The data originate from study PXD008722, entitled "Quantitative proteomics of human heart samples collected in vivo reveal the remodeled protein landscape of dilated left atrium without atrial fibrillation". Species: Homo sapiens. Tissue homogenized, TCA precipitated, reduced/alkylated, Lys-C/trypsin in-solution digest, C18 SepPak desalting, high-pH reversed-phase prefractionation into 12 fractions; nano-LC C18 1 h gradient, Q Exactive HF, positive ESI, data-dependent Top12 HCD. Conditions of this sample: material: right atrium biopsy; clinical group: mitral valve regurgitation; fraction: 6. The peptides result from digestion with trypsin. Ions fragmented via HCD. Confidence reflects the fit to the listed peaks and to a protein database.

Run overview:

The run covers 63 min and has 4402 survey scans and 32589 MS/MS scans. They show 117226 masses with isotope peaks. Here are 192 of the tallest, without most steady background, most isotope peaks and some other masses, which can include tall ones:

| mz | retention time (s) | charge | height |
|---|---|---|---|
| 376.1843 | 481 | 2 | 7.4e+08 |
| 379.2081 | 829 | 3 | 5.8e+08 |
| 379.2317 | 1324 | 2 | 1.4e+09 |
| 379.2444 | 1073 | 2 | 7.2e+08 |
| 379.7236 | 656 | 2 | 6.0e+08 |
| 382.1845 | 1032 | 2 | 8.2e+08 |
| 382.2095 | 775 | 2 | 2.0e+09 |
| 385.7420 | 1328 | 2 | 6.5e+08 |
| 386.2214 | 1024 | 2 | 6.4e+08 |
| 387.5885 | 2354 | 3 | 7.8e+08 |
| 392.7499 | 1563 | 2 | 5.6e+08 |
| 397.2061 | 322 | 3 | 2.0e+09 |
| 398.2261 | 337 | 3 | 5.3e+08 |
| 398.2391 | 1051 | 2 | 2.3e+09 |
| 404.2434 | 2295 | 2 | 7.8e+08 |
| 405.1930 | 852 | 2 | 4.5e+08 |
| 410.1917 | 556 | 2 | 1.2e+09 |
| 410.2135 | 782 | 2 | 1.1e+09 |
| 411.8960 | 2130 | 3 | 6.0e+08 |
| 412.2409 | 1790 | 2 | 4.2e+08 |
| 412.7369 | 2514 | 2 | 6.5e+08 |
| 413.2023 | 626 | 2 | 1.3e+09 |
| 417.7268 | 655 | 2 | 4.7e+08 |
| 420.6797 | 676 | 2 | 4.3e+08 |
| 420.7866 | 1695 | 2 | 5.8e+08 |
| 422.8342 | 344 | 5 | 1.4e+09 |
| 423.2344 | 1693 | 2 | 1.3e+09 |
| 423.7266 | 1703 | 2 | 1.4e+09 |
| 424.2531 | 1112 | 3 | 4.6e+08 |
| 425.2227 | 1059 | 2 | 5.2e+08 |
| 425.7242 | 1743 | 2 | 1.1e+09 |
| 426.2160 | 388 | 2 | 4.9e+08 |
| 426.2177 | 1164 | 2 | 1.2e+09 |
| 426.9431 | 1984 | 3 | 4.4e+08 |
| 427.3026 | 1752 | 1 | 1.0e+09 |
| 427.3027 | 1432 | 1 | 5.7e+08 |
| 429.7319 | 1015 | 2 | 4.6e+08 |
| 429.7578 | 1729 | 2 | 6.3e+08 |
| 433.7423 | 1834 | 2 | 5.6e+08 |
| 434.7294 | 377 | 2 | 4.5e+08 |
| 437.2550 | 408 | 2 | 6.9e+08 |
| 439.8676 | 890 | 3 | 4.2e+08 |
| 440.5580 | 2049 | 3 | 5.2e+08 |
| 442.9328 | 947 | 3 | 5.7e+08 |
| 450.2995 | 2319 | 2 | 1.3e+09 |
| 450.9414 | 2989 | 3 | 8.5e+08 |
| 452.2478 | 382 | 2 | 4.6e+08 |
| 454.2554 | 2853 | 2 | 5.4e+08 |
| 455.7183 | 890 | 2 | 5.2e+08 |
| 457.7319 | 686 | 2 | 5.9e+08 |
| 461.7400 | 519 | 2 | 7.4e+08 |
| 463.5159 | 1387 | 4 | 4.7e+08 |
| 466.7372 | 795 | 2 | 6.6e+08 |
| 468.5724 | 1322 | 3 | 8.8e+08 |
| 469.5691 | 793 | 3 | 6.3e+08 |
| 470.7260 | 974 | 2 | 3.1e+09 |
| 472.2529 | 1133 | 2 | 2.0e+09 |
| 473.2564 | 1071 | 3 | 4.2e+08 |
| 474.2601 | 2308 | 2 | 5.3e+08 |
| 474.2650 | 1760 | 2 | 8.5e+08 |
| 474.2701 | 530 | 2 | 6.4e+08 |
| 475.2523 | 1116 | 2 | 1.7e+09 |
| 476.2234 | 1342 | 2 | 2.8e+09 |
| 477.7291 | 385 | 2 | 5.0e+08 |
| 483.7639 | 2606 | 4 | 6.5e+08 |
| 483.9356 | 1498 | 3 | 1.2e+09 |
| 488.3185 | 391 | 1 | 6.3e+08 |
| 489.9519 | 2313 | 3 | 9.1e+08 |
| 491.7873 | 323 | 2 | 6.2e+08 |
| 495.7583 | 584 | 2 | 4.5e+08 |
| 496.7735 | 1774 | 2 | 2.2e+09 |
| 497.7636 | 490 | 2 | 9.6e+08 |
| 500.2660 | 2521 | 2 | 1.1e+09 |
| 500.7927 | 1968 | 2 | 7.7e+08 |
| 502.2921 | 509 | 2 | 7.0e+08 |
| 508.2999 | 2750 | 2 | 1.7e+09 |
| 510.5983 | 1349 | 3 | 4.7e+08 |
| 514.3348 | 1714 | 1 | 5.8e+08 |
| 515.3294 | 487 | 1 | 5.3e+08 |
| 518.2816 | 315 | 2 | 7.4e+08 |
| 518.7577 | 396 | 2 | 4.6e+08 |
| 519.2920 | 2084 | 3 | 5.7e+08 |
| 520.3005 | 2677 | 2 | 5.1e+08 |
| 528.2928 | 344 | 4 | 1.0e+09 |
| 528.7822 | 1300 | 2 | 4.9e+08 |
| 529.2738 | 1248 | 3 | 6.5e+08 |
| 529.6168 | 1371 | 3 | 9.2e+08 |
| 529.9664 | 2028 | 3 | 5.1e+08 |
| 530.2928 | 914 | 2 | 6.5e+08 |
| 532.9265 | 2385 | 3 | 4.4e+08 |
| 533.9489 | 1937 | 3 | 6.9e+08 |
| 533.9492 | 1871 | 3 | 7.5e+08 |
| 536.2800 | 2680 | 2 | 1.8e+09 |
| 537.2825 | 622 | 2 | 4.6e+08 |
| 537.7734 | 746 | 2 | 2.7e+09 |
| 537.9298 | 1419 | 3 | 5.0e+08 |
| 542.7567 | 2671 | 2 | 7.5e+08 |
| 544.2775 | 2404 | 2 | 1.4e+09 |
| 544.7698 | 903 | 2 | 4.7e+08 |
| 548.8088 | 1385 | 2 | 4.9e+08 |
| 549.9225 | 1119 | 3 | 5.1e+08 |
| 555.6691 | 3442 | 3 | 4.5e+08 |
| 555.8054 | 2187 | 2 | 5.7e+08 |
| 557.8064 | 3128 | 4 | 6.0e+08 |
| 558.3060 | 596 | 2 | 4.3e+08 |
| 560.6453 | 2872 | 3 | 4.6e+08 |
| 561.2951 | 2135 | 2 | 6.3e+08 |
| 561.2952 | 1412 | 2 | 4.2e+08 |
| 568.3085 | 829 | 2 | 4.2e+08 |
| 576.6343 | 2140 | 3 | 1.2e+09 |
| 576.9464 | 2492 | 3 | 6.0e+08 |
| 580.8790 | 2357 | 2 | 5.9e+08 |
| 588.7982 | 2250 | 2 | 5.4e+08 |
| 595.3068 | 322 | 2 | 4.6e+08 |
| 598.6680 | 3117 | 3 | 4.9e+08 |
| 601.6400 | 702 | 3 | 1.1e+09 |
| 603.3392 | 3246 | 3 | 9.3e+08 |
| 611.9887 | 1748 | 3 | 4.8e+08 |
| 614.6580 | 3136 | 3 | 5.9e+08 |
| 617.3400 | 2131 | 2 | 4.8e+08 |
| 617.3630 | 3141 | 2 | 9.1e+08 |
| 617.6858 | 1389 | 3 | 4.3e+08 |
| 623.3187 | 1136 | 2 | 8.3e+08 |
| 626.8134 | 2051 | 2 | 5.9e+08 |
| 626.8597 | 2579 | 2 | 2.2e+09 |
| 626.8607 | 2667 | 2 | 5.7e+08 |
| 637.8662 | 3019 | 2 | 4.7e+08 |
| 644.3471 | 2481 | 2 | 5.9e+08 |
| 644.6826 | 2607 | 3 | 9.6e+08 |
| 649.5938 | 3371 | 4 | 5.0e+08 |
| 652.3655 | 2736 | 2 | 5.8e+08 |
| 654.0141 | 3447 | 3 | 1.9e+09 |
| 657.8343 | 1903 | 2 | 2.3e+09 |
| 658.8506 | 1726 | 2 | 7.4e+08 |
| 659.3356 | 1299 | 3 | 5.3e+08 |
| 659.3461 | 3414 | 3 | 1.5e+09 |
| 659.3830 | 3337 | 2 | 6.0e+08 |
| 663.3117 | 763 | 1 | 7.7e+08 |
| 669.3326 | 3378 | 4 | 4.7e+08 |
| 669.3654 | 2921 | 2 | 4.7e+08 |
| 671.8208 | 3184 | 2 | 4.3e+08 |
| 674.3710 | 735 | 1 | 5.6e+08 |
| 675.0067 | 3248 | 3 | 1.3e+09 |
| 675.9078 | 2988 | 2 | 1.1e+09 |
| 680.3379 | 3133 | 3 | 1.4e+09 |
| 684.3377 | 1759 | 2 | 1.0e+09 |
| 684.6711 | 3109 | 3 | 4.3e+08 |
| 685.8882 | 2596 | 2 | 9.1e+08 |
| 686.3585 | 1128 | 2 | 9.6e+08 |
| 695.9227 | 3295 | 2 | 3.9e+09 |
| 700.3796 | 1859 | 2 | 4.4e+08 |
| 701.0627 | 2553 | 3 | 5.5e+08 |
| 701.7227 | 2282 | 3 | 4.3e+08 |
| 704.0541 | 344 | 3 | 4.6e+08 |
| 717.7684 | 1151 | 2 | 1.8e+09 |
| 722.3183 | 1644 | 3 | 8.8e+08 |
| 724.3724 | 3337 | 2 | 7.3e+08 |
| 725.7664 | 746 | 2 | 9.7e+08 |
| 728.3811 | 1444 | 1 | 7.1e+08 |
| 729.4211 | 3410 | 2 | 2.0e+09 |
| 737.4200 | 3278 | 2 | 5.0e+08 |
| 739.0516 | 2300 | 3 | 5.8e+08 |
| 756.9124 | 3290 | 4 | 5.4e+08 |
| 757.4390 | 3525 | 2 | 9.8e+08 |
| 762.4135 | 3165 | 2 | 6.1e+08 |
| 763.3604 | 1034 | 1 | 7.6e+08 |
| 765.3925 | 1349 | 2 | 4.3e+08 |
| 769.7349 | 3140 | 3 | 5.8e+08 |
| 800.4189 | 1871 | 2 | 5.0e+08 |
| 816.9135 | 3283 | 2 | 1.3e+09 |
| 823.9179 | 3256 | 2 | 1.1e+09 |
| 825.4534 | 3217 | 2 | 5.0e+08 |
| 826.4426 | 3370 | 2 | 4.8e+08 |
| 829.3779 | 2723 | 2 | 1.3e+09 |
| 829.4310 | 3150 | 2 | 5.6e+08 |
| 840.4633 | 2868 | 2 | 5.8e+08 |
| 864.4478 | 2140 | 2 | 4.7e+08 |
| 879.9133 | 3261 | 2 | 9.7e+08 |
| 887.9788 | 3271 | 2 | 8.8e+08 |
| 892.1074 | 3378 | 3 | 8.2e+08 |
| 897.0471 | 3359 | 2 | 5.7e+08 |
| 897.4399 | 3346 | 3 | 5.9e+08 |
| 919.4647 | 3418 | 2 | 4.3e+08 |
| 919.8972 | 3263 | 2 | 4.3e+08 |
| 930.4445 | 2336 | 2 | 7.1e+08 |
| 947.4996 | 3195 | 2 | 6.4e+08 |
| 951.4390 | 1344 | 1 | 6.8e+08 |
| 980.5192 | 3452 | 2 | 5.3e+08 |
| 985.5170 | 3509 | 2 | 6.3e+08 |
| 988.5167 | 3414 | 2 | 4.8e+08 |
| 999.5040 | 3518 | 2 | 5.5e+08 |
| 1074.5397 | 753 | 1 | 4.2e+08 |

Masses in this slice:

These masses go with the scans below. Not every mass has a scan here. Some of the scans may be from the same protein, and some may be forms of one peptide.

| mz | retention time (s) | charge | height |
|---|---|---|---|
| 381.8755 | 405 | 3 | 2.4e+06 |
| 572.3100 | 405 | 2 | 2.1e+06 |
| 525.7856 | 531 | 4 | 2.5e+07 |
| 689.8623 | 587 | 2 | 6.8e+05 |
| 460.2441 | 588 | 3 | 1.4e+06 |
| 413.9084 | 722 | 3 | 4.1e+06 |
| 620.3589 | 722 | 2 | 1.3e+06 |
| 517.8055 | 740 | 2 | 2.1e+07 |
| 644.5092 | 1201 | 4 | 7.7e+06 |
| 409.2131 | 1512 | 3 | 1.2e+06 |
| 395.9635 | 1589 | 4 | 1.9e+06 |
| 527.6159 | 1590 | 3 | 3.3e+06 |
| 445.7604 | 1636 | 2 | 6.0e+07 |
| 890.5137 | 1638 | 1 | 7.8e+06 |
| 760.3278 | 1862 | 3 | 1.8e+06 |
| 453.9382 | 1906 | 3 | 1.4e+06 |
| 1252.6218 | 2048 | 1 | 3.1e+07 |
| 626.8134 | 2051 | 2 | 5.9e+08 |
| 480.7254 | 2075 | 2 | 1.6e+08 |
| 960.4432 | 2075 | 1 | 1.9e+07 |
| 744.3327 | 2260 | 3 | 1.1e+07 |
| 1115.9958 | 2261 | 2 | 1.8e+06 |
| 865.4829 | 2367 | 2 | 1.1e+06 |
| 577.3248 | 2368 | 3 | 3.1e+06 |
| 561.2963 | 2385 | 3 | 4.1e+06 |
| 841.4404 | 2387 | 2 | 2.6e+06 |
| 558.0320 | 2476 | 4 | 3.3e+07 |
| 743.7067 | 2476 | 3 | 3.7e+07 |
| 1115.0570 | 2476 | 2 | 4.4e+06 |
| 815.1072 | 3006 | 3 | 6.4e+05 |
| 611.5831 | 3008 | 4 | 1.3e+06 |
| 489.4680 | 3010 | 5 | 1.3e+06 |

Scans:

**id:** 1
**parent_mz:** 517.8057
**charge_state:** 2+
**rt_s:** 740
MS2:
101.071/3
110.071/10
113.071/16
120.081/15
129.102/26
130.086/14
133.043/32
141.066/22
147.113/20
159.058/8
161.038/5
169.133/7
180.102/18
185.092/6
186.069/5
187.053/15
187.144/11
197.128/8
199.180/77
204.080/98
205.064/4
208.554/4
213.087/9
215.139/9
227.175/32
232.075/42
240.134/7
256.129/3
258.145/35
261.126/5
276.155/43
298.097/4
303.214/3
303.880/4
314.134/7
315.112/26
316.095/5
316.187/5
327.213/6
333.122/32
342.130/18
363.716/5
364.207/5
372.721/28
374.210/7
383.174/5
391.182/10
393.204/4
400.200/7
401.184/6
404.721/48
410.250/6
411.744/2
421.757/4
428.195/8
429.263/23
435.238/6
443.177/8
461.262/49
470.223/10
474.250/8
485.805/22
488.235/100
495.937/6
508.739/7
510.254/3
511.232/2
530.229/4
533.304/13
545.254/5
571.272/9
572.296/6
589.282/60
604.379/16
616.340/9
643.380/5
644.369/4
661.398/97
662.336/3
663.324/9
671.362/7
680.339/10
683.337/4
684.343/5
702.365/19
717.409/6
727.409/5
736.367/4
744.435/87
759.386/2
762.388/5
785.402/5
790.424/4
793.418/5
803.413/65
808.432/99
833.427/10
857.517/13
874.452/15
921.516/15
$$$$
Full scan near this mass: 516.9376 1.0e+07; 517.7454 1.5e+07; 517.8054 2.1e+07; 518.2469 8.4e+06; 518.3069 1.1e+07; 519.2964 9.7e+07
Leading candidate: ILM[Oxidation]GSTLRK (0.99)
From: cAMP-dependent protein kinase type I-alpha regulatory subunit (PRKAR1A, P10644) (or a close relative)
Peak labels: 129.102 is y1-H2O | 130.086 is y1-NH3 | 147.113 is y1 | 199.180 is a2 | 227.175 is b2 | 303.214 is y2 | 372.721 is y7-CH4SO^2 | 374.210 is b3 | 404.721 is y7^2 | 429.263 is y8-CH4SO^2 | 461.262 is y8^2 | 485.805 is prec-CH4SO^2 | 604.379 is y5 | 644.369 is y6-NH3 | 661.398 is y6 | 744.435 is y7-CH4SO | 790.424 is y7-H2O | 808.432 is y7 | 857.517 is y8-CH4SO | 921.516 is y8
Probable co-eluting peptide: RLGM[Oxidation]FNIQHC[Carbamidomethyl]KK [z=3] - 327.213 is b3 | 435.238 is y3 | 474.250 is b4 | 572.296 is y4

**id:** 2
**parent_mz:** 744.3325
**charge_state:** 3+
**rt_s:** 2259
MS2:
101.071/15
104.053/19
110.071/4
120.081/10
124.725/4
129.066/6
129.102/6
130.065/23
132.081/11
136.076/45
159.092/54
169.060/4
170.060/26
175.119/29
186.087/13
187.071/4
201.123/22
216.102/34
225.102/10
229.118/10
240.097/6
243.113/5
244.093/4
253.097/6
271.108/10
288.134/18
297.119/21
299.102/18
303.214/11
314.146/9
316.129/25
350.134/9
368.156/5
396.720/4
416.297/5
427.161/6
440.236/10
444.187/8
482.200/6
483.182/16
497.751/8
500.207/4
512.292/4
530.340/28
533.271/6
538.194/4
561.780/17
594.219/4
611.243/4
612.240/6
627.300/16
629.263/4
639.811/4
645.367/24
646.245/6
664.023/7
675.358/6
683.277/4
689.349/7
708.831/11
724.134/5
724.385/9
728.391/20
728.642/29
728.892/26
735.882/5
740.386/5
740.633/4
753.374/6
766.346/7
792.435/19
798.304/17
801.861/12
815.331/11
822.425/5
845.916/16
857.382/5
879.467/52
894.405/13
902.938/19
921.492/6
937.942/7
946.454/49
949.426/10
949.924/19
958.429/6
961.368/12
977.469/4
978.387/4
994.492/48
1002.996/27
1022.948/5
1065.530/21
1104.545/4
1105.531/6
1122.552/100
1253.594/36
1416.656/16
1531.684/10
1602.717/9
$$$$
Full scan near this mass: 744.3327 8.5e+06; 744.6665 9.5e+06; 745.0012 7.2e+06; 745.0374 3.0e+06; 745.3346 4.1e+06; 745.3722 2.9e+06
Leading candidate: WEQGQADYMGADSFDNIKR (0.99)
From: Glycogenin-1 (GYG1, P46976)
Peak labels: 101.071 is imm Q | 104.053 is imm M | 120.081 is imm F | 129.066 is internal GA | 136.076 is imm Y | 159.092 is imm W | 175.119 is y1 | 186.087 is internal QG | 187.071 is internal AD | 244.093 is internal GAD | 288.134 is a2 | 303.214 is y2 | 314.146 is internal QGQ | 316.129 is b2 | 350.134 is internal ADY | 396.720 is y6^2 | 416.297 is y3 | 427.161 is b3-NH3 | 440.236 is y7^2 | 444.187 is b3 | 497.751 is y8^2 | 530.340 is y4 | 533.271 is y9^2 | 561.780 is y10^2 | 612.240 is b5-NH3 | 627.300 is y11^2 | 629.263 is b5 | 645.367 is y5 | 683.277 is b6-NH3 | 708.831 is y12^2 | 766.346 is y13^2 | 792.435 is y6 | 798.304 is b7-NH3 | 801.861 is y14^2 | 815.331 is b7 | 857.382 is y15-NH3^2 | 879.467 is y7 | 894.405 is y16^2 | 949.426 is y17-H2O^2 | 949.924 is y17-NH3^2 | 958.429 is y17^2 | 961.368 is b8-NH3 | 977.469 is y8-NH3 | 978.387 is b8 | 994.492 is y8 | 1022.948 is y18^2 | 1065.530 is y9 | 1104.545 is y10-H2O | 1105.531 is y10-NH3 | 1122.552 is y10 | 1253.594 is y11 | 1416.656 is y12 | 1531.684 is y13 | 1602.717 is y14

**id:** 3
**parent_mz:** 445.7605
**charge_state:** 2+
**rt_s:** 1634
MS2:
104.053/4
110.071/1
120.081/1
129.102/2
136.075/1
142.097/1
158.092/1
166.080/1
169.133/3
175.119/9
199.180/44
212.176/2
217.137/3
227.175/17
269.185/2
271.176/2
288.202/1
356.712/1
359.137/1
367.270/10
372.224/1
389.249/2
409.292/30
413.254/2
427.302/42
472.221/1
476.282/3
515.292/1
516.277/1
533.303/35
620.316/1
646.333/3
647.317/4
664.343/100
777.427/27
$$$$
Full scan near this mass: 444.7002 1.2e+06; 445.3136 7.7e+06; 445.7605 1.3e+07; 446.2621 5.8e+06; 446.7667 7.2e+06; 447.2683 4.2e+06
Compared with scan 1, the neutral mass is about 144.09 Da lighter. Shared peaks include that scan's b2. Moved by the same mass: that scan's y7 to 664.343 (y6 here), y8 to 777.427 (y7 here).
Leading candidate: ILMGSTLR (0.99)
From: cAMP-dependent protein kinase type I-alpha regulatory subunit (PRKAR1A, P10644) (or a close relative)
Peak labels: 104.053 is imm M | 158.092 is y1-NH3 | 175.119 is y1 | 199.180 is a2 | 227.175 is b2 | 271.176 is y2-NH3 | 288.202 is y2 | 372.224 is y3-NH3 | 389.249 is y3 | 476.282 is y4 | 515.292 is y5-H2O | 516.277 is y5-NH3 | 533.303 is y5 | 646.333 is y6-H2O | 647.317 is y6-NH3 | 664.343 is y6 | 777.427 is y7

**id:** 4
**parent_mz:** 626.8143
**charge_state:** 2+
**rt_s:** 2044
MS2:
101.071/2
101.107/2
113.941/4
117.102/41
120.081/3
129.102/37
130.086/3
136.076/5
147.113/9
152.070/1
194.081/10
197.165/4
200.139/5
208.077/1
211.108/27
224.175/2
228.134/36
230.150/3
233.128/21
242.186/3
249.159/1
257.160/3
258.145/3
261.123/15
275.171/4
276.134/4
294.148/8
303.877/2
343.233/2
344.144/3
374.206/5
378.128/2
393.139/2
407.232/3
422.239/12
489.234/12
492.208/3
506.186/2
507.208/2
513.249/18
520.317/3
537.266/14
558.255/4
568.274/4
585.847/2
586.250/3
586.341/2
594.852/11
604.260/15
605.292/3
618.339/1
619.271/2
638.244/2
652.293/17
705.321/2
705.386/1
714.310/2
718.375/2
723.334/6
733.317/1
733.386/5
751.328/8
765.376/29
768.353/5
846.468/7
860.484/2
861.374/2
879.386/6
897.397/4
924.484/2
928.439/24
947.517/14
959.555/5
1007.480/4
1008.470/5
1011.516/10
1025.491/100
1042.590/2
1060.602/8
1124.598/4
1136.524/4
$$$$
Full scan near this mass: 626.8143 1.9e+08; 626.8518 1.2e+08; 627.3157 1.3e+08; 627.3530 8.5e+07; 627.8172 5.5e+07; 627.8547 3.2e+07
Leading candidate: VQPYLDDFQK (0.99)
From: Apolipoprotein A-I (APOA1, P02647)
Peak labels: 101.071 is imm Q | 101.107 is imm K | 120.081 is imm F | 129.102 is y1-H2O | 130.086 is y1-NH3 | 136.076 is imm Y | 147.113 is y1 | 200.139 is a2 | 211.108 is b2-NH3 | 228.134 is b2 | 233.128 is internal PY-CO | 257.160 is y2-H2O | 258.145 is y2-NH3 | 261.123 is internal PY | 275.171 is y2 | 276.134 is internal FQ | 344.144 is internal LDD | 374.206 is internal PYL | 378.128 is internal DDF | 422.239 is y3 | 489.234 is internal PYLD | 506.186 is internal DDFQ | 507.208 is internal YLDD | 513.249 is y8^2 | 537.266 is y4 | 568.274 is y9-H2O^2 | 604.260 is internal PYLDD | 652.293 is y5 | 751.328 is internal PYLDDF | 765.376 is y6 | 928.439 is y7 | 1007.480 is y8-H2O | 1008.470 is y8-NH3 | 1025.491 is y8 | 1136.524 is y9-NH3

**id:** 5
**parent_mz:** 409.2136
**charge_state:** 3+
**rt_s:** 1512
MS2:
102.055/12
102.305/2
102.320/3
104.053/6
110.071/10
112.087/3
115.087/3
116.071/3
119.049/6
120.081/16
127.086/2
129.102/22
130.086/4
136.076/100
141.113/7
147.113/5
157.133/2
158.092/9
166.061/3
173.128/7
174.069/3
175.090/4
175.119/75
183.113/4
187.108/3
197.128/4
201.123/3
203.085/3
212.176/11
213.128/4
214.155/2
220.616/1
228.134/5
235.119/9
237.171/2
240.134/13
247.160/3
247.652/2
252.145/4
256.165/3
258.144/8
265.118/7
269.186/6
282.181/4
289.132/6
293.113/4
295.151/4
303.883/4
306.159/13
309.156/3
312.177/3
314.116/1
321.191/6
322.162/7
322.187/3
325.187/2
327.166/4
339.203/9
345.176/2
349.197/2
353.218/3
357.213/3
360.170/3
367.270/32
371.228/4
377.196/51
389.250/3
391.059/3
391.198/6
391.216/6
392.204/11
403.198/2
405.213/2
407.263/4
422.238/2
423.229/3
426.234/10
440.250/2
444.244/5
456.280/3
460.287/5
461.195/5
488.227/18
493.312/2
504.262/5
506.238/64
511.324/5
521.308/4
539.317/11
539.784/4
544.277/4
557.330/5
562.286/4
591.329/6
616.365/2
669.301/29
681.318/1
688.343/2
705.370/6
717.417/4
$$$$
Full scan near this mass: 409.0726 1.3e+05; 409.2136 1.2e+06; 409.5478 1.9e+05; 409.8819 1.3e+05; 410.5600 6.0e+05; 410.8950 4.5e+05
Leading candidate: EKVSIYEAMR (0.99)
From: Plectin (PLEC, Q15149)
Peak labels: 102.055 is a1 | 104.053 is imm M | 112.087 is imm R-NH3 | 136.076 is imm Y | 158.092 is y1-NH3 | 173.128 is internal SI-CO | 175.090 is internal AM-CO | 175.119 is y1 | 183.113 is internal SI-H2O | 187.108 is internal VS | 201.123 is internal SI | 203.085 is internal AM | 240.134 is b2-H2O | 258.144 is b2 | 265.118 is internal YE-CO | 289.132 is y2-NH3 | 293.113 is internal YE | 306.159 is y2 | 339.203 is b3-H2O | 357.213 is b3 | 360.170 is y3-NH3 | 377.196 is y3 | 426.234 is b4-H2O | 444.244 is b4 | 488.227 is y4-H2O | 506.238 is y4 | 539.317 is b5-H2O | 539.784 is y9-H2O^2 | 557.330 is b5 | 669.301 is y5

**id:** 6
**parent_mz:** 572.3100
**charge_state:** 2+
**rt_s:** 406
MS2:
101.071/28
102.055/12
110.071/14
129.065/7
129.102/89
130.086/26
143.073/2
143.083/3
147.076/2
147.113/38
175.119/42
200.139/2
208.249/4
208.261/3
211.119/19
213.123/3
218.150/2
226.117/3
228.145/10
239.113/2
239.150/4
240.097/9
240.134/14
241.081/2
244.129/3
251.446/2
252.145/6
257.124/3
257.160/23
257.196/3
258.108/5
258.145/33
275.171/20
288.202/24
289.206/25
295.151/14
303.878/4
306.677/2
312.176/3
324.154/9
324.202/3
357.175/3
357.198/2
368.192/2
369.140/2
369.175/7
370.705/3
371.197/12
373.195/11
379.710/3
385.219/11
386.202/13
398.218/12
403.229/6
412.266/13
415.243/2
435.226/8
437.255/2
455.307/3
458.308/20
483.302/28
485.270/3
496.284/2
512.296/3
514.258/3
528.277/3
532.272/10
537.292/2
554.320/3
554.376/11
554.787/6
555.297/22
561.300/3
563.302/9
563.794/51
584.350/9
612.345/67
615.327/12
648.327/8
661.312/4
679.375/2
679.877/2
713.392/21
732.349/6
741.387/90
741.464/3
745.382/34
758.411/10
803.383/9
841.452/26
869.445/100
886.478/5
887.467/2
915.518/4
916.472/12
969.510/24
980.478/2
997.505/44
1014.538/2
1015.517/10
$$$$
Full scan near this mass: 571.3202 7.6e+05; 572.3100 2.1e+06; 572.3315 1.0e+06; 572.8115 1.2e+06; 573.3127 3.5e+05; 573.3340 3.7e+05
Leading candidate: ARLAAEEQQK (0.99)
From: Dual specificity calcium/calmodulin-dependent 3',5'-cyclic nucleotide phosphodiesterase 1C (PDE1C, Q14123)
Peak labels: 101.071 is imm Q | 102.055 is imm E | 129.102 is y1-H2O | 130.086 is y1-NH3 | 147.113 is y1 | 211.119 is b2-NH3 | 228.145 is b2 | 240.097 is internal EQ-H2O | 257.124 is internal QQ | 257.160 is y2-H2O | 258.108 is internal EQ | 258.145 is y2-NH3 | 275.171 is y2 | 306.677 is b6^2 | 324.202 is b3-NH3 | 371.197 is b7^2 | 385.219 is y3-H2O | 386.202 is y3-NH3 | 403.229 is y3 | 412.266 is b4 | 435.226 is b8^2 | 455.307 is a5 | 483.302 is b5 | 514.258 is y4-H2O | 528.277 is y9-NH3^2 | 532.272 is y4 | 563.302 is prec-H2O^2 | 563.794 is prec-NH3^2 | 584.350 is a6 | 612.345 is b6 | 661.312 is y5 | 713.392 is a7 | 732.349 is y6 | 741.387 is b7 | 803.383 is y7 | 841.452 is a8 | 869.445 is b8 | 916.472 is y8 | 969.510 is a9 | 980.478 is b9-NH3 | 997.505 is b9

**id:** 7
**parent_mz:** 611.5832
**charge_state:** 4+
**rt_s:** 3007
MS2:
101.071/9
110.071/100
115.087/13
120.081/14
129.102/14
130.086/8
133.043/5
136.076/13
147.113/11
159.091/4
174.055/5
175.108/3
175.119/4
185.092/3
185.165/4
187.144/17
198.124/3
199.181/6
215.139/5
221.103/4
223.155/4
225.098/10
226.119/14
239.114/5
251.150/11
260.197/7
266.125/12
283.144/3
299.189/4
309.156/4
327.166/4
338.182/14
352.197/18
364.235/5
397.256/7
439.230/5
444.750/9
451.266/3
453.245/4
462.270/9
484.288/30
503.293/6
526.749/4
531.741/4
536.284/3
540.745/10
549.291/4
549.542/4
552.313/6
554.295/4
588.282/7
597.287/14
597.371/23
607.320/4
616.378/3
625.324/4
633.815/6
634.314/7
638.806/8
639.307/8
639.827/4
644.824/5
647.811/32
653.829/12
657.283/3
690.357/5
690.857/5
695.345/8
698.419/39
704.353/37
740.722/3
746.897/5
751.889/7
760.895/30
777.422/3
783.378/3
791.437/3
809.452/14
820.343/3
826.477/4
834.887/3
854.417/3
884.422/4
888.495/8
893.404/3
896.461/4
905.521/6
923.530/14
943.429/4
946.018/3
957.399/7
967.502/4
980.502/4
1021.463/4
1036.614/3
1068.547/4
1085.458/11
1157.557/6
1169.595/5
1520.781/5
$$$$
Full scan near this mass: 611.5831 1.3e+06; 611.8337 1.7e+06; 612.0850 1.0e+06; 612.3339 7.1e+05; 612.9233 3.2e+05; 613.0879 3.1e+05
Leading candidate: TLHTTASNW[Dioxidation]LHLIPQTLSHLK (0.85)
From: Cytoplasmic dynein 1 heavy chain 1 (DYNC1H1, Q14204)
Peak labels: 101.071 is imm Q | 110.071 is imm H | 129.102 is y1-H2O | 130.086 is y1-NH3 | 147.113 is y1 | 159.091 is imm W | 187.144 is a2 | 198.124 is internal PQ-CO | 215.139 is b2 | 221.103 is internal HT-H2O | 223.155 is internal LH-CO | 225.098 is internal SH | 226.119 is internal PQ | 239.114 is internal HT | 251.150 is internal LH | 260.197 is y2 | 299.189 is y5^2 | 309.156 is internal PQT-H2O | 327.166 is internal PQT | 338.182 is internal LSH | 352.197 is b3 | 364.235 is internal LHL | 397.256 is y3 | 439.230 is internal TLSH | 451.266 is internal LSHL | 453.245 is b4 | 462.270 is y8^2 | 484.288 is y4 | 536.284 is b5-H2O | 554.295 is b5 | 597.371 is y5 | 607.320 is prec-NH3^4 | 625.324 is b6 | 638.806 is b11-H2O^2 | 639.307 is b11-H2O^2 M+1 | 647.811 is b11^2 | 695.345 is b12-H2O^2 | 698.419 is y6 | 704.353 is b12^2 | 751.889 is b13-H2O^2 | 760.895 is b13^2 | 809.452 is y13^2 | 826.477 is y7 | 905.521 is y8-H2O | 923.530 is y8 | 1036.614 is y9 | 1157.557 is b10 | 1520.781 is b13

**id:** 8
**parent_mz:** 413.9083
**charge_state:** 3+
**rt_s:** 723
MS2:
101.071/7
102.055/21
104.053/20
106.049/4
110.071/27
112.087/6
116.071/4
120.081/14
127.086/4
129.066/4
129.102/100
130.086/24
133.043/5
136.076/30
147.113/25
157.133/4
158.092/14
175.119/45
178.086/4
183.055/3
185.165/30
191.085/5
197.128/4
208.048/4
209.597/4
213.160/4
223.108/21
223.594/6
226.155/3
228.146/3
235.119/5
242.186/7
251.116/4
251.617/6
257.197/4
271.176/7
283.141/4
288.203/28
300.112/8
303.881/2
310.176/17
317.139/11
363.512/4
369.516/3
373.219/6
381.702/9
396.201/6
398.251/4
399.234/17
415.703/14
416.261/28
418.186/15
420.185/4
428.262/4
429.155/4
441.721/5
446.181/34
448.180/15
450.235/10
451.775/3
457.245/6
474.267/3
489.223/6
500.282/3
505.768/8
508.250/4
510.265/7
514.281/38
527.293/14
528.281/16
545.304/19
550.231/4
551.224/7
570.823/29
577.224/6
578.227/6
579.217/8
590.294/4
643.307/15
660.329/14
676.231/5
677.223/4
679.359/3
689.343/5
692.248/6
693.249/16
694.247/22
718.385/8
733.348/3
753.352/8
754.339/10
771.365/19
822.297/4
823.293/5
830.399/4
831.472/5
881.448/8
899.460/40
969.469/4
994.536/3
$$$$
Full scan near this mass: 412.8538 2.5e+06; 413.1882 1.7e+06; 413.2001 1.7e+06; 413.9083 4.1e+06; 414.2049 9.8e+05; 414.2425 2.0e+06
Leading candidate: VLKKQDAFYK (0.99)
From: MICOS complex subunit MIC19 (CHCHD3, Q9NX63)
Peak labels: 101.071 is imm Q | 120.081 is imm F | 129.102 is y1-H2O | 130.086 is y1-NH3 | 136.076 is imm Y | 147.113 is y1 | 185.165 is a2 | 213.160 is b2 | 310.176 is y2 | 441.721 is y7-NH3^2 | 450.235 is y7^2 | 457.245 is y3 | 500.282 is internal KKQD | 505.768 is y8-NH3^2 | 514.281 is y8^2 | 528.281 is y4 | 570.823 is y9^2 | 643.307 is y5 | 753.352 is y6-H2O | 754.339 is y6-NH3 | 771.365 is y6 | 881.448 is y7-H2O | 899.460 is y7
Probable co-eluting peptide: C[Carbamidomethyl]REMDEQIR [z=3] - 175.119 is y1 | 288.203 is y2 | 317.139 is b2 | 416.261 is y3 | 446.181 is b3 | 545.304 is y4 | 577.224 is b4 | 660.329 is y5 | 692.248 is b5

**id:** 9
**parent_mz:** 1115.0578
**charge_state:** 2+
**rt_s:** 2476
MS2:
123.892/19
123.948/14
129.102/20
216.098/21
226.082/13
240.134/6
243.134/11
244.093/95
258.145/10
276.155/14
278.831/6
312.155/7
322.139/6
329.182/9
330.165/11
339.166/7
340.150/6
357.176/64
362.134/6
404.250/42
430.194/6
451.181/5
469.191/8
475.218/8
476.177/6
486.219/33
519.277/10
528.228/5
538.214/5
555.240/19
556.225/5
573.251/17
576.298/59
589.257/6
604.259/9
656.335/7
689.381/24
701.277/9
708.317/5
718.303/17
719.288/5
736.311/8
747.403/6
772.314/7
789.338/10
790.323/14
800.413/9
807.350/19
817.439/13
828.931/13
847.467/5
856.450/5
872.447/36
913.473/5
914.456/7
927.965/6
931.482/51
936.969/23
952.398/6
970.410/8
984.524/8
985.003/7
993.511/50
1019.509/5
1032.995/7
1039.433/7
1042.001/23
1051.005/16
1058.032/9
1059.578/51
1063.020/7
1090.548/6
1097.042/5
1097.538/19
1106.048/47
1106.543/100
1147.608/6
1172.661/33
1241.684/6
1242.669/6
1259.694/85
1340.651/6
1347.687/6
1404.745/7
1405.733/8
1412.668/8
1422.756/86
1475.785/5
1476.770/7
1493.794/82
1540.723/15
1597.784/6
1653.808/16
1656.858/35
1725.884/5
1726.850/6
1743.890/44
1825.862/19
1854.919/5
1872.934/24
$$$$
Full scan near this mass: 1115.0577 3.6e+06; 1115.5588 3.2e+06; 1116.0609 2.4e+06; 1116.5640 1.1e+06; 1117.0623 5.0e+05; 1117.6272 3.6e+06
Leading candidate: NELESYAYSLKNQIGDKEK (0.99)
From: Endoplasmic reticulum chaperone BiP (HSPA5, P11021)
Peak labels: 129.102 is y1-H2O | 216.098 is a2 | 226.082 is b2-H2O | 243.134 is internal EL | 244.093 is b2 | 258.145 is y2-H2O | 276.155 is y2 | 312.155 is internal LES-H2O | 322.139 is internal SYA | 329.182 is a3 | 330.165 is internal LES | 339.166 is b3-H2O | 340.150 is b3-NH3 | 357.176 is b3 | 404.250 is y3 | 430.194 is internal GDKE | 451.181 is internal ESYA | 469.191 is b4-NH3 | 486.219 is b4 | 519.277 is y4 | 555.240 is b5-H2O | 556.225 is b5-NH3 | 573.251 is b5 | 576.298 is y5 | 689.381 is y6 | 708.317 is a6 | 718.303 is b6-H2O | 719.288 is b6-NH3 | 736.311 is b6 | 747.403 is y13^2 | 789.338 is b7-H2O | 790.323 is b7-NH3 | 800.413 is y7-NH3 | 807.350 is b7 | 817.439 is y7 | 828.931 is y14^2 | 872.447 is y15^2 | 913.473 is y8-H2O | 914.456 is y8-NH3 | 927.965 is y16-H2O^2 | 931.482 is y8 | 936.969 is y16^2 | 952.398 is b8-H2O | 970.410 is b8 | 985.003 is y17-NH3^2 | 993.511 is y17^2 | 1032.995 is b18-H2O^2 | 1039.433 is b9-H2O | 1042.001 is b18^2 | 1058.032 is y18^2 | 1059.578 is y9 | 1106.048 is prec-H2O^2 | 1106.543 is prec-NH3^2 | 1172.661 is y10 | 1241.684 is y11-H2O | 1242.669 is y11-NH3 | 1259.694 is y11 | 1404.745 is y12-H2O | 1405.733 is y12-NH3 | 1412.668 is b12 | 1422.756 is y12 | 1475.785 is y13-H2O | 1476.770 is y13-NH3 | 1493.794 is y13 | 1540.723 is b13 | 1653.808 is b14 | 1656.858 is y14 | 1725.884 is y15-H2O | 1726.850 is y15-NH3 | 1743.890 is y15 | 1825.862 is b16 | 1854.919 is y16-H2O | 1872.934 is y16

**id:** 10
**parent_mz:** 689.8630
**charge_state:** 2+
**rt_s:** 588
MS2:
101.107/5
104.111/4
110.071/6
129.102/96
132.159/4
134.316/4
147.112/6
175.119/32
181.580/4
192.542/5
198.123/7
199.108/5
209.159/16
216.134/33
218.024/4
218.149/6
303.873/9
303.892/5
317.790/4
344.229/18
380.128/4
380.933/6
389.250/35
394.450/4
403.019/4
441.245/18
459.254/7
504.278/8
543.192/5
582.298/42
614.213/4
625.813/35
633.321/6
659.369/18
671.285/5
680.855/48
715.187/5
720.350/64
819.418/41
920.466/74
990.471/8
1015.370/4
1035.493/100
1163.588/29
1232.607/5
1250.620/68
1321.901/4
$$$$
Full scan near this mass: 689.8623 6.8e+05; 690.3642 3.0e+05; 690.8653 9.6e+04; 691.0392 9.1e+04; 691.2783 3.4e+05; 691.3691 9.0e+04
Leading candidate: KSKDTVSEDTIR (0.99)
From: Ribosome-recycling factor, mitochondrial (MRRF, Q96E11)
Peak labels: 101.107 is a1 | 175.119 is y1 | 198.123 is b2-H2O | 199.108 is b2-NH3 | 216.134 is b2 | 344.229 is b3 | 389.250 is y3 | 441.245 is b4-H2O | 459.254 is b4 | 504.278 is y4 | 582.298 is y10^2 | 625.813 is y11^2 | 633.321 is y5 | 659.369 is b6 | 680.855 is prec-H2O^2 | 720.350 is y6 | 819.418 is y7 | 920.466 is y8 | 990.471 is b9 | 1035.493 is y9 | 1163.588 is y10 | 1232.607 is y11-H2O | 1250.620 is y11

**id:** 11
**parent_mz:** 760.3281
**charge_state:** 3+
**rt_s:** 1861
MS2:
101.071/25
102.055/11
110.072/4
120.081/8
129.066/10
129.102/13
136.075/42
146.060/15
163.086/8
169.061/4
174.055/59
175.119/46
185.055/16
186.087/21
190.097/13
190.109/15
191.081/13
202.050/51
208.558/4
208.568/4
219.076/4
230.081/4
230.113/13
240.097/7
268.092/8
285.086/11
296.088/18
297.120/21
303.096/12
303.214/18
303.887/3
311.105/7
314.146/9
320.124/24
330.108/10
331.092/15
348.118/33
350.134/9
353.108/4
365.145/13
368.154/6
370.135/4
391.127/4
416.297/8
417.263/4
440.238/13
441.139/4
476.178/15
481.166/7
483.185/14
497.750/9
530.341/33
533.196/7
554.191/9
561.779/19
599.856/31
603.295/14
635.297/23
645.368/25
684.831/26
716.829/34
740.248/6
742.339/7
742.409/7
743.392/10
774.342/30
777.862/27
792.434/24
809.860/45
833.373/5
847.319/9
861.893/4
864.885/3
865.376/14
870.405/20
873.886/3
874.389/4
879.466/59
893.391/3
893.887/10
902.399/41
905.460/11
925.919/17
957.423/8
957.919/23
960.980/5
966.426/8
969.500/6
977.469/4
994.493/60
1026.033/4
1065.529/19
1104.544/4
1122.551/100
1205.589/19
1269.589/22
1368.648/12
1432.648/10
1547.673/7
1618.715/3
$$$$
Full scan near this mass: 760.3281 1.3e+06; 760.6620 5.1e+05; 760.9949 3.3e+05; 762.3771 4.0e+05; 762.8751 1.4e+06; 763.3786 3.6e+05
Against scan 2, the neutral mass is about 47.99 Da heavier. Shared peaks include that scan's y6, y7, y7^2, y8, y8^2, y9, y10 and y10^2.
Leading candidate: W[Dioxidation]EQGQADYM[Oxidation]GADSFDNIKR (0.90)
From: Glycogenin-1 (GYG1, P46976)
Peak labels: 101.071 is imm Q | 102.055 is imm E | 120.081 is imm F | 129.066 is internal GA | 136.075 is imm Y | 175.119 is y1 | 186.087 is internal QG | 191.081 is a1 | 303.214 is y2 | 311.105 is internal YM[Oxidation] | 314.146 is internal QGQ | 320.124 is a2 | 330.108 is b2-H2O | 348.118 is b2 | 350.134 is internal ADY | 391.127 is internal M[Oxidation]GAD | 416.297 is y3 | 440.238 is y7^2 | 476.178 is b3 | 497.750 is y8^2 | 530.341 is y4 | 533.196 is b4 | 561.779 is y10^2 | 603.295 is y11-CH4SO^2 | 635.297 is y11^2 | 645.368 is y5 | 684.831 is y12-CH4SO^2 | 716.829 is y12^2 | 742.339 is y13-CH4SO^2 | 774.342 is y13^2 | 777.862 is y14-CH4SO^2 | 792.434 is y6 | 809.860 is y14^2 | 847.319 is b7 | 864.885 is y15-H2O^2 | 865.376 is y15-NH3^2 | 870.405 is y16-CH4SO^2 | 873.886 is y15^2 | 874.389 is y15^2 M+1 | 879.466 is y7 | 893.391 is y16-H2O^2 | 893.887 is y16-NH3^2 | 902.399 is y16^2 | 957.423 is y17-H2O^2 | 957.919 is y17-NH3^2 | 966.426 is y17^2 | 977.469 is y8-NH3 | 994.493 is y8 | 1065.529 is y9 | 1104.544 is y10-H2O | 1122.551 is y10 | 1205.589 is y11-CH4SO | 1269.589 is y11 | 1368.648 is y12-CH4SO | 1432.648 is y12 | 1547.673 is y13 | 1618.715 is y14

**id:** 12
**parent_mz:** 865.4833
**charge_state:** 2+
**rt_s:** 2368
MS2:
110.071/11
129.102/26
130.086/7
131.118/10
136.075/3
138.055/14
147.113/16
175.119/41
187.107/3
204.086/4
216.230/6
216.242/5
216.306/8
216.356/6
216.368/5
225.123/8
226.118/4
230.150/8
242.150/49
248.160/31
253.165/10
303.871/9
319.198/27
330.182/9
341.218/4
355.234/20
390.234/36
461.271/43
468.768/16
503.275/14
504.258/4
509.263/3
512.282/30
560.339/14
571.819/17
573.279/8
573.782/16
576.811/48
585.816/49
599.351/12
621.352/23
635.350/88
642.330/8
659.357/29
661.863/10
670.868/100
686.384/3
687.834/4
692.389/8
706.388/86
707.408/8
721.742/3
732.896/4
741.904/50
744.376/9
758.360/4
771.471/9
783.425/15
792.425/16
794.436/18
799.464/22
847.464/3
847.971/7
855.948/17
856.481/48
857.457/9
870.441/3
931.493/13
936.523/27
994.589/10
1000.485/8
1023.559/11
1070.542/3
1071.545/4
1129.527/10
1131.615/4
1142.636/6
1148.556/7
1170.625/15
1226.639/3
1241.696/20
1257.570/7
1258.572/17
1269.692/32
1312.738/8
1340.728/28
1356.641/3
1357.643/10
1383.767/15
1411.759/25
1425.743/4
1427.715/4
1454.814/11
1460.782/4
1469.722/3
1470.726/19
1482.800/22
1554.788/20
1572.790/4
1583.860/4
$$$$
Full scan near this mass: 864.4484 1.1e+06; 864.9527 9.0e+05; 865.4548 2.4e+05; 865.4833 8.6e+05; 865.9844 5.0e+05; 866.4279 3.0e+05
Leading candidate: LRSLESLHSFVAAATK (0.99)
From: Plectin (PLEC, Q15149)
Peak labels: 110.071 is imm H | 129.102 is y1-H2O | 130.086 is y1-NH3 | 147.113 is y1 | 230.150 is y2-H2O | 242.150 is internal VAA | 248.160 is y2 | 253.165 is b2-NH3 | 319.198 is y3 | 390.234 is y4 | 461.271 is y5 | 468.768 is b8^2 | 503.275 is b9-H2O^2 | 512.282 is b9^2 | 560.339 is y6 | 576.811 is b10-H2O^2 | 585.816 is b10^2 | 599.351 is b5 | 635.350 is b11^2 | 661.863 is b12-H2O^2 | 670.868 is b12^2 | 686.384 is b6 | 706.388 is b13^2 | 707.408 is y7 | 732.896 is b14-H2O^2 | 741.904 is b14^2 | 771.471 is a7 | 783.425 is b15-H2O^2 | 792.425 is b15^2 | 794.436 is y8 | 799.464 is b7 | 856.481 is prec-H2O^2 | 931.493 is y9 | 936.523 is b8 | 1023.559 is b9 | 1131.615 is y11 | 1142.636 is a10 | 1170.625 is b10 | 1241.696 is a11 | 1269.692 is b11 | 1312.738 is a12 | 1340.728 is b12 | 1383.767 is a13 | 1411.759 is b13 | 1454.814 is a14 | 1460.782 is y14 | 1482.800 is b14 | 1583.860 is b15

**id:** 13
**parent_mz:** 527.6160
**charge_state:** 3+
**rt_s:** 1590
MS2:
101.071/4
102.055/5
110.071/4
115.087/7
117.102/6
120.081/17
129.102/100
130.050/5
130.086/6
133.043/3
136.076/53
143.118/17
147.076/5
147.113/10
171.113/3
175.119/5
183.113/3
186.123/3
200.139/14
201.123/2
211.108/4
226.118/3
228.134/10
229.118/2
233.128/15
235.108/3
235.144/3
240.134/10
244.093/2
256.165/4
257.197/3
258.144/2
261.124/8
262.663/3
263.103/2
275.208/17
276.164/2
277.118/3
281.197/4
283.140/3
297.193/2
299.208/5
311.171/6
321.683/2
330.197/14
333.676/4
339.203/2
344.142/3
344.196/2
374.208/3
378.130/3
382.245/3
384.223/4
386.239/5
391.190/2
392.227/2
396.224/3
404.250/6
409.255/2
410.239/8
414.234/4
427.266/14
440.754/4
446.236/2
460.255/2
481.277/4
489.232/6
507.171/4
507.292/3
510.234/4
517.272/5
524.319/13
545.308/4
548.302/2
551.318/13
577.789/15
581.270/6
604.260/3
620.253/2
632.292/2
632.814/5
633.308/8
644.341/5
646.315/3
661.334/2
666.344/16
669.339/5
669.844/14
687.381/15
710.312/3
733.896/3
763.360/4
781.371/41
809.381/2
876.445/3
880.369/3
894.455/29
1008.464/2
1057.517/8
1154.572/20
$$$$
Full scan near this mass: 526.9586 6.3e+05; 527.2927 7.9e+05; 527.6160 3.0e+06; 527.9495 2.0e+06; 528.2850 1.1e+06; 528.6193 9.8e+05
Leading candidate: AKVQPYLDDFQ[Deamidated]KK (0.99)
From: Apolipoprotein A-I (APOA1, P02647)
Peak labels: 101.071 is imm Q | 120.081 is imm F | 129.102 is y1-H2O | 130.086 is y1-NH3 | 136.076 is imm Y | 147.113 is y1 | 183.113 is b2-NH3 | 200.139 is b2 | 201.123 is internal LD-CO | 226.118 is internal QP | 228.134 is internal VQ | 229.118 is internal LD | 233.128 is internal PY-CO | 235.108 is internal DF-CO | 257.197 is y2-H2O | 258.144 is internal Q[Deamidated]K | 261.124 is internal PY | 262.663 is b5^2 | 263.103 is internal DF | 275.208 is y2 | 276.164 is y4^2 | 277.118 is internal FQ[Deamidated] | 281.197 is b3-H2O | 299.208 is b3 | 333.676 is y5^2 | 344.142 is internal LDD | 344.196 is b6^2 | 374.208 is internal PYL | 378.130 is internal DDF | 386.239 is y3-H2O | 391.190 is y6^2 | 392.227 is b7-NH3^2 | 404.250 is y3 | 409.255 is b4-H2O | 410.239 is b4-NH3 | 427.266 is b4 | 489.232 is internal PYLD | 507.171 is internal DDFQ[Deamidated] | 507.292 is b5-NH3 | 524.319 is b5 | 551.318 is y4 | 577.789 is y9^2 | 604.260 is internal PYLDD | 632.814 is y10-H2O^2 | 633.308 is y10-NH3^2 | 666.344 is y5 | 687.381 is b6 | 763.360 is y6-H2O | 781.371 is y6 | 876.445 is y7-H2O | 894.455 is y7 | 1057.517 is y8 | 1154.572 is y9

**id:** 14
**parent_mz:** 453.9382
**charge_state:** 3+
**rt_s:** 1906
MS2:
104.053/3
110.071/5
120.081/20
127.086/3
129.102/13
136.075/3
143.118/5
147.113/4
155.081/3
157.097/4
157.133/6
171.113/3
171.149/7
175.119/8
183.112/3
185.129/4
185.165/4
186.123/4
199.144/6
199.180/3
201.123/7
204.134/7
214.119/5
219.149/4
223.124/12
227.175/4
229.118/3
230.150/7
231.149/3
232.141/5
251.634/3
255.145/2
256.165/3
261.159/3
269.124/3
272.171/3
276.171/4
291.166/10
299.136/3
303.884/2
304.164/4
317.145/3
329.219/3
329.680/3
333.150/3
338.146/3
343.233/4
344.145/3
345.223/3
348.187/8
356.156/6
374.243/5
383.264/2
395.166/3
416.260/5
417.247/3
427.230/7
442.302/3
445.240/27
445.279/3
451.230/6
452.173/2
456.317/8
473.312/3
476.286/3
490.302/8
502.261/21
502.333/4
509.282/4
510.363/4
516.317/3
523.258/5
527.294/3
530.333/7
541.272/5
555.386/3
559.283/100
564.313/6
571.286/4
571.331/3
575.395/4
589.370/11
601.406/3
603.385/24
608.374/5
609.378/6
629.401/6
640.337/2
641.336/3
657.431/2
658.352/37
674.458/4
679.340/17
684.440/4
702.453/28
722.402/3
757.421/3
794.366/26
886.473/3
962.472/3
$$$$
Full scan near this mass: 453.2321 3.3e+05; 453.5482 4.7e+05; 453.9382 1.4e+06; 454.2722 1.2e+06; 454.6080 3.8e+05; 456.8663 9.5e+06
Leading candidate: TKIIFVVGGPGSGK (0.99)
From: Adenylate kinase isoenzyme 1 (AK1, P00568)
Peak labels: 120.081 is imm F | 127.086 is internal GP-CO | 129.102 is y1-H2O | 147.113 is y1 | 155.081 is internal GP | 157.097 is internal VG | 171.149 is internal VV-CO | 186.123 is y2-H2O | 199.144 is internal VV | 199.180 is internal II-CO | 204.134 is y2 | 214.119 is y5-H2O^2 | 223.124 is y5^2 | 227.175 is internal II | 230.150 is b2 | 251.634 is y6^2 | 256.165 is internal VVG | 261.159 is internal IF | 269.124 is internal GGPG | 291.166 is y3 | 299.136 is internal GPGS | 329.680 is y8^2 | 343.233 is b3 | 348.187 is y4 | 374.243 is internal IIF | 427.230 is y5-H2O | 445.240 is y5 | 456.317 is b4 | 473.312 is internal IIFV | 502.261 is y6 | 541.272 is y7-H2O | 559.283 is y7 | 575.395 is a5 | 603.385 is b5 | 640.337 is y8-H2O | 658.352 is y8 | 674.458 is a6 | 684.440 is b6-H2O | 702.453 is b6 | 757.421 is y9 | 886.473 is y10-H2O
Probable co-eluting peptide: IDDIFER [z=2] - 175.119 is y1 | 229.118 is b2 | 304.164 is y2 | 344.145 is b3 | 451.230 is y3 | 564.313 is y4 | 679.340 is y5 | 794.366 is y6

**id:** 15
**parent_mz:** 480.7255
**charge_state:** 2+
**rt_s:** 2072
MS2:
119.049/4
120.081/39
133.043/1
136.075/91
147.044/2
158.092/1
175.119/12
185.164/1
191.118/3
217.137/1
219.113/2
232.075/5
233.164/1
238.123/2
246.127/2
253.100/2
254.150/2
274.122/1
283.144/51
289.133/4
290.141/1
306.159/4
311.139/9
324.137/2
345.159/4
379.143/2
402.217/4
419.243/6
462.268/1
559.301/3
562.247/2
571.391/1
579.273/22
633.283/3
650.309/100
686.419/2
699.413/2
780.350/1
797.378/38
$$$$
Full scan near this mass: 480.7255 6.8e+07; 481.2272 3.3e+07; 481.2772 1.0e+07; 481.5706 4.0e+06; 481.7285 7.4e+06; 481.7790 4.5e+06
Leading candidate: YFAC[Carbamidomethyl]LMR (0.99)
From: NADH dehydrogenase [ubiquinone] 1 beta subcomplex subunit 9 (NDUFB9, Q9Y6M9)
Peak labels: 120.081 is imm F | 133.043 is imm C(cam) | 136.075 is imm Y | 158.092 is y1-NH3 | 175.119 is y1 | 191.118 is internal FA-CO | 219.113 is internal FA | 232.075 is internal AC[Carbamidomethyl] | 246.127 is internal C[Carbamidomethyl]L-CO | 274.122 is internal C[Carbamidomethyl]L | 283.144 is a2 | 289.133 is y2-NH3 | 290.141 is y4^2 | 306.159 is y2 | 311.139 is b2 | 345.159 is internal AC[Carbamidomethyl]L | 379.143 is internal FAC[Carbamidomethyl] | 402.217 is y3-NH3 | 419.243 is y3 | 562.247 is y4-NH3 | 579.273 is y4 | 633.283 is y5-NH3 | 650.309 is y5 | 780.350 is y6-NH3 | 797.378 is y6

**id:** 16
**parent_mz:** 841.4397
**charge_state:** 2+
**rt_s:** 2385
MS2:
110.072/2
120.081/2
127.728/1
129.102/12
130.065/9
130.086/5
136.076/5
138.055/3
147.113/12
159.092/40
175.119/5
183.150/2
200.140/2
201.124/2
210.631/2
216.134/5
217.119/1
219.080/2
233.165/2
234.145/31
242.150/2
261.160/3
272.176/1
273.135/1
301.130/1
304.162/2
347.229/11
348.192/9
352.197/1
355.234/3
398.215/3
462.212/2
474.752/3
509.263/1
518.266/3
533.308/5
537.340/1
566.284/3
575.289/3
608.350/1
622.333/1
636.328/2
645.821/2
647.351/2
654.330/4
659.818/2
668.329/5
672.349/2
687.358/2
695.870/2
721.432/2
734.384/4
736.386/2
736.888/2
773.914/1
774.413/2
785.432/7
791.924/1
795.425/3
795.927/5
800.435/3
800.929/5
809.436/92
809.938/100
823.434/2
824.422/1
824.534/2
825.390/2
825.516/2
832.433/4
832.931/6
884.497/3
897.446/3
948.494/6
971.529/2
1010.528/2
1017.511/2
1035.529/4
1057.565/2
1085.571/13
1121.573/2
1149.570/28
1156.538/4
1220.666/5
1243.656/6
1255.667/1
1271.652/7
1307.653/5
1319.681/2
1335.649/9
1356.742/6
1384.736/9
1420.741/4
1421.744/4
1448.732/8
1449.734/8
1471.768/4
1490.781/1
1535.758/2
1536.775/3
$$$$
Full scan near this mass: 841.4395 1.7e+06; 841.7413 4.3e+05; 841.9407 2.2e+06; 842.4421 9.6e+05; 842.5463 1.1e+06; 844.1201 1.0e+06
Leading candidate: AM[Oxidation]SRPILYSNWLSK (0.99)
From: Cytoplasmic dynein 1 heavy chain 1 (DYNC1H1, Q14204)
Peak labels: 129.102 is y1-H2O | 130.086 is y1-NH3 | 136.076 is imm Y | 147.113 is y1 | 159.092 is imm W | 216.134 is y2-H2O | 217.119 is y2-NH3 | 219.080 is b2 | 234.145 is y2 | 347.229 is y3 | 398.215 is b4-CH4SO | 462.212 is b4 | 474.752 is b8^2 | 509.263 is b9-H2O^2 | 518.266 is b9^2 | 533.308 is y4 | 566.284 is b10-H2O^2 | 575.289 is b10^2 | 608.350 is b6-CH4SO | 647.351 is y5 | 659.818 is b11-NH3^2 | 668.329 is b11^2 | 672.349 is b6 | 721.432 is b7-CH4SO | 734.384 is y6 | 785.432 is b7 | 809.436 is prec-CH4SO^2 | 809.938 is prec-CH4SO^2 M+1 | 832.433 is prec-H2O^2 | 832.931 is prec-NH3^2 | 884.497 is b8-CH4SO | 897.446 is y7 | 948.494 is b8 | 971.529 is b9-CH4SO | 1010.528 is y8 | 1017.511 is b9-H2O | 1035.529 is b9 | 1085.571 is b10-CH4SO | 1121.573 is a10 | 1149.570 is b10 | 1220.666 is y10 | 1271.652 is b11-CH4SO | 1307.653 is a11 | 1335.649 is b11 | 1384.736 is b12-CH4SO | 1420.741 is a12 | 1421.744 is a12 M+1 | 1448.732 is b12 | 1449.734 is b12 M+1 | 1471.768 is b13-CH4SO | 1535.758 is b13 | 1536.775 is b13 M+1

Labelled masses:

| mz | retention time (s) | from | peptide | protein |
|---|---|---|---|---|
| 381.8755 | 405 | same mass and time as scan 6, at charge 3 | ARLAAEEQQK | PDE1C |
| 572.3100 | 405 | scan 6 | ARLAAEEQQK | PDE1C |
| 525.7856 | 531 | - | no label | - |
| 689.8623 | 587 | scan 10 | KSKDTVSEDTIR | MRRF |
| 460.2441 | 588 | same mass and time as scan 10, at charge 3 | KSKDTVSEDTIR | MRRF |
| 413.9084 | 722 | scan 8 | VLKKQDAFYK | CHCHD3 |
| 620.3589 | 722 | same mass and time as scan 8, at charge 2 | VLKKQDAFYK | CHCHD3 |
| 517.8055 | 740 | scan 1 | ILM[Oxidation]GSTLRK | PRKAR1A (or a close relative) |
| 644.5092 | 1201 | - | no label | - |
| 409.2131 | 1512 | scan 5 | EKVSIYEAMR | PLEC |
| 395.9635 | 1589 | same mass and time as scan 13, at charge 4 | AKVQPYLDDFQ[Deamidated]KK | APOA1 |
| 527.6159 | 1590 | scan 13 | AKVQPYLDDFQ[Deamidated]KK | APOA1 |
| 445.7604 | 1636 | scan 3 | ILMGSTLR | PRKAR1A (or a close relative) |
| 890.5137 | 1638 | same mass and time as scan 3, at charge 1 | ILMGSTLR | PRKAR1A (or a close relative) |
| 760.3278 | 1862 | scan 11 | W[Dioxidation]EQGQADYM[Oxidation]GADSFDNIKR | GYG1 |
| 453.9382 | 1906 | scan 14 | TKIIFVVGGPGSGK | AK1 |
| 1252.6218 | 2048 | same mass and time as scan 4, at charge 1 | VQPYLDDFQK | APOA1 |
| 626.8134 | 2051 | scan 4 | VQPYLDDFQK | APOA1 |
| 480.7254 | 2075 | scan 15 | YFAC[Carbamidomethyl]LMR | NDUFB9 |
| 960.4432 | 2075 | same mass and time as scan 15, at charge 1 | YFAC[Carbamidomethyl]LMR | NDUFB9 |
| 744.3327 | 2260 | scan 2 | WEQGQADYMGADSFDNIKR | GYG1 |
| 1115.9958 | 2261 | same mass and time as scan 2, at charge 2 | WEQGQADYMGADSFDNIKR | GYG1 |
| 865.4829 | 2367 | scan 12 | LRSLESLHSFVAAATK | PLEC |
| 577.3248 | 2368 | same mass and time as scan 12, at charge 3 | LRSLESLHSFVAAATK | PLEC |
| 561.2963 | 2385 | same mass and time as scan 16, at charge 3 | AM[Oxidation]SRPILYSNWLSK | DYNC1H1 |
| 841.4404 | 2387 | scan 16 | AM[Oxidation]SRPILYSNWLSK | DYNC1H1 |
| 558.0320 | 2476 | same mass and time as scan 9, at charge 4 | NELESYAYSLKNQIGDKEK | HSPA5 |
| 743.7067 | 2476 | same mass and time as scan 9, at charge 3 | NELESYAYSLKNQIGDKEK | HSPA5 |
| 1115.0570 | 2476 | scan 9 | NELESYAYSLKNQIGDKEK | HSPA5 |
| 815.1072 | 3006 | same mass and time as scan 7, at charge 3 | TLHTTASNW[Dioxidation]LHLIPQTLSHLK | DYNC1H1 |
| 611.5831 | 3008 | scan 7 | TLHTTASNW[Dioxidation]LHLIPQTLSHLK | DYNC1H1 |
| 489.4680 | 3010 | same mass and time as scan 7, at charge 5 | TLHTTASNW[Dioxidation]LHLIPQTLSHLK | DYNC1H1 |

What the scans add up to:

- Scans 1 and 3: 2 peptides of cAMP-dependent protein kinase type I-alpha regulatory subunit (PRKAR1A, P10644). These scans cover residues 234-242 of its 381 residues. Each could also come from a close relative.
- Scans 4 and 13: 2 peptides of Apolipoprotein A-I (APOA1, P02647). These scans cover residues 119-131 of its 267 residues.
- Scans 5 and 12: 2 peptides of Plectin (PLEC, Q15149). These scans cover residues 749-764 and 3504-3513 of its 4684 residues.
- Scans 7 and 16: 2 peptides of Cytoplasmic dynein 1 heavy chain 1 (DYNC1H1, Q14204). These scans cover residues 2866-2879 and 4379-4399 of its 4646 residues.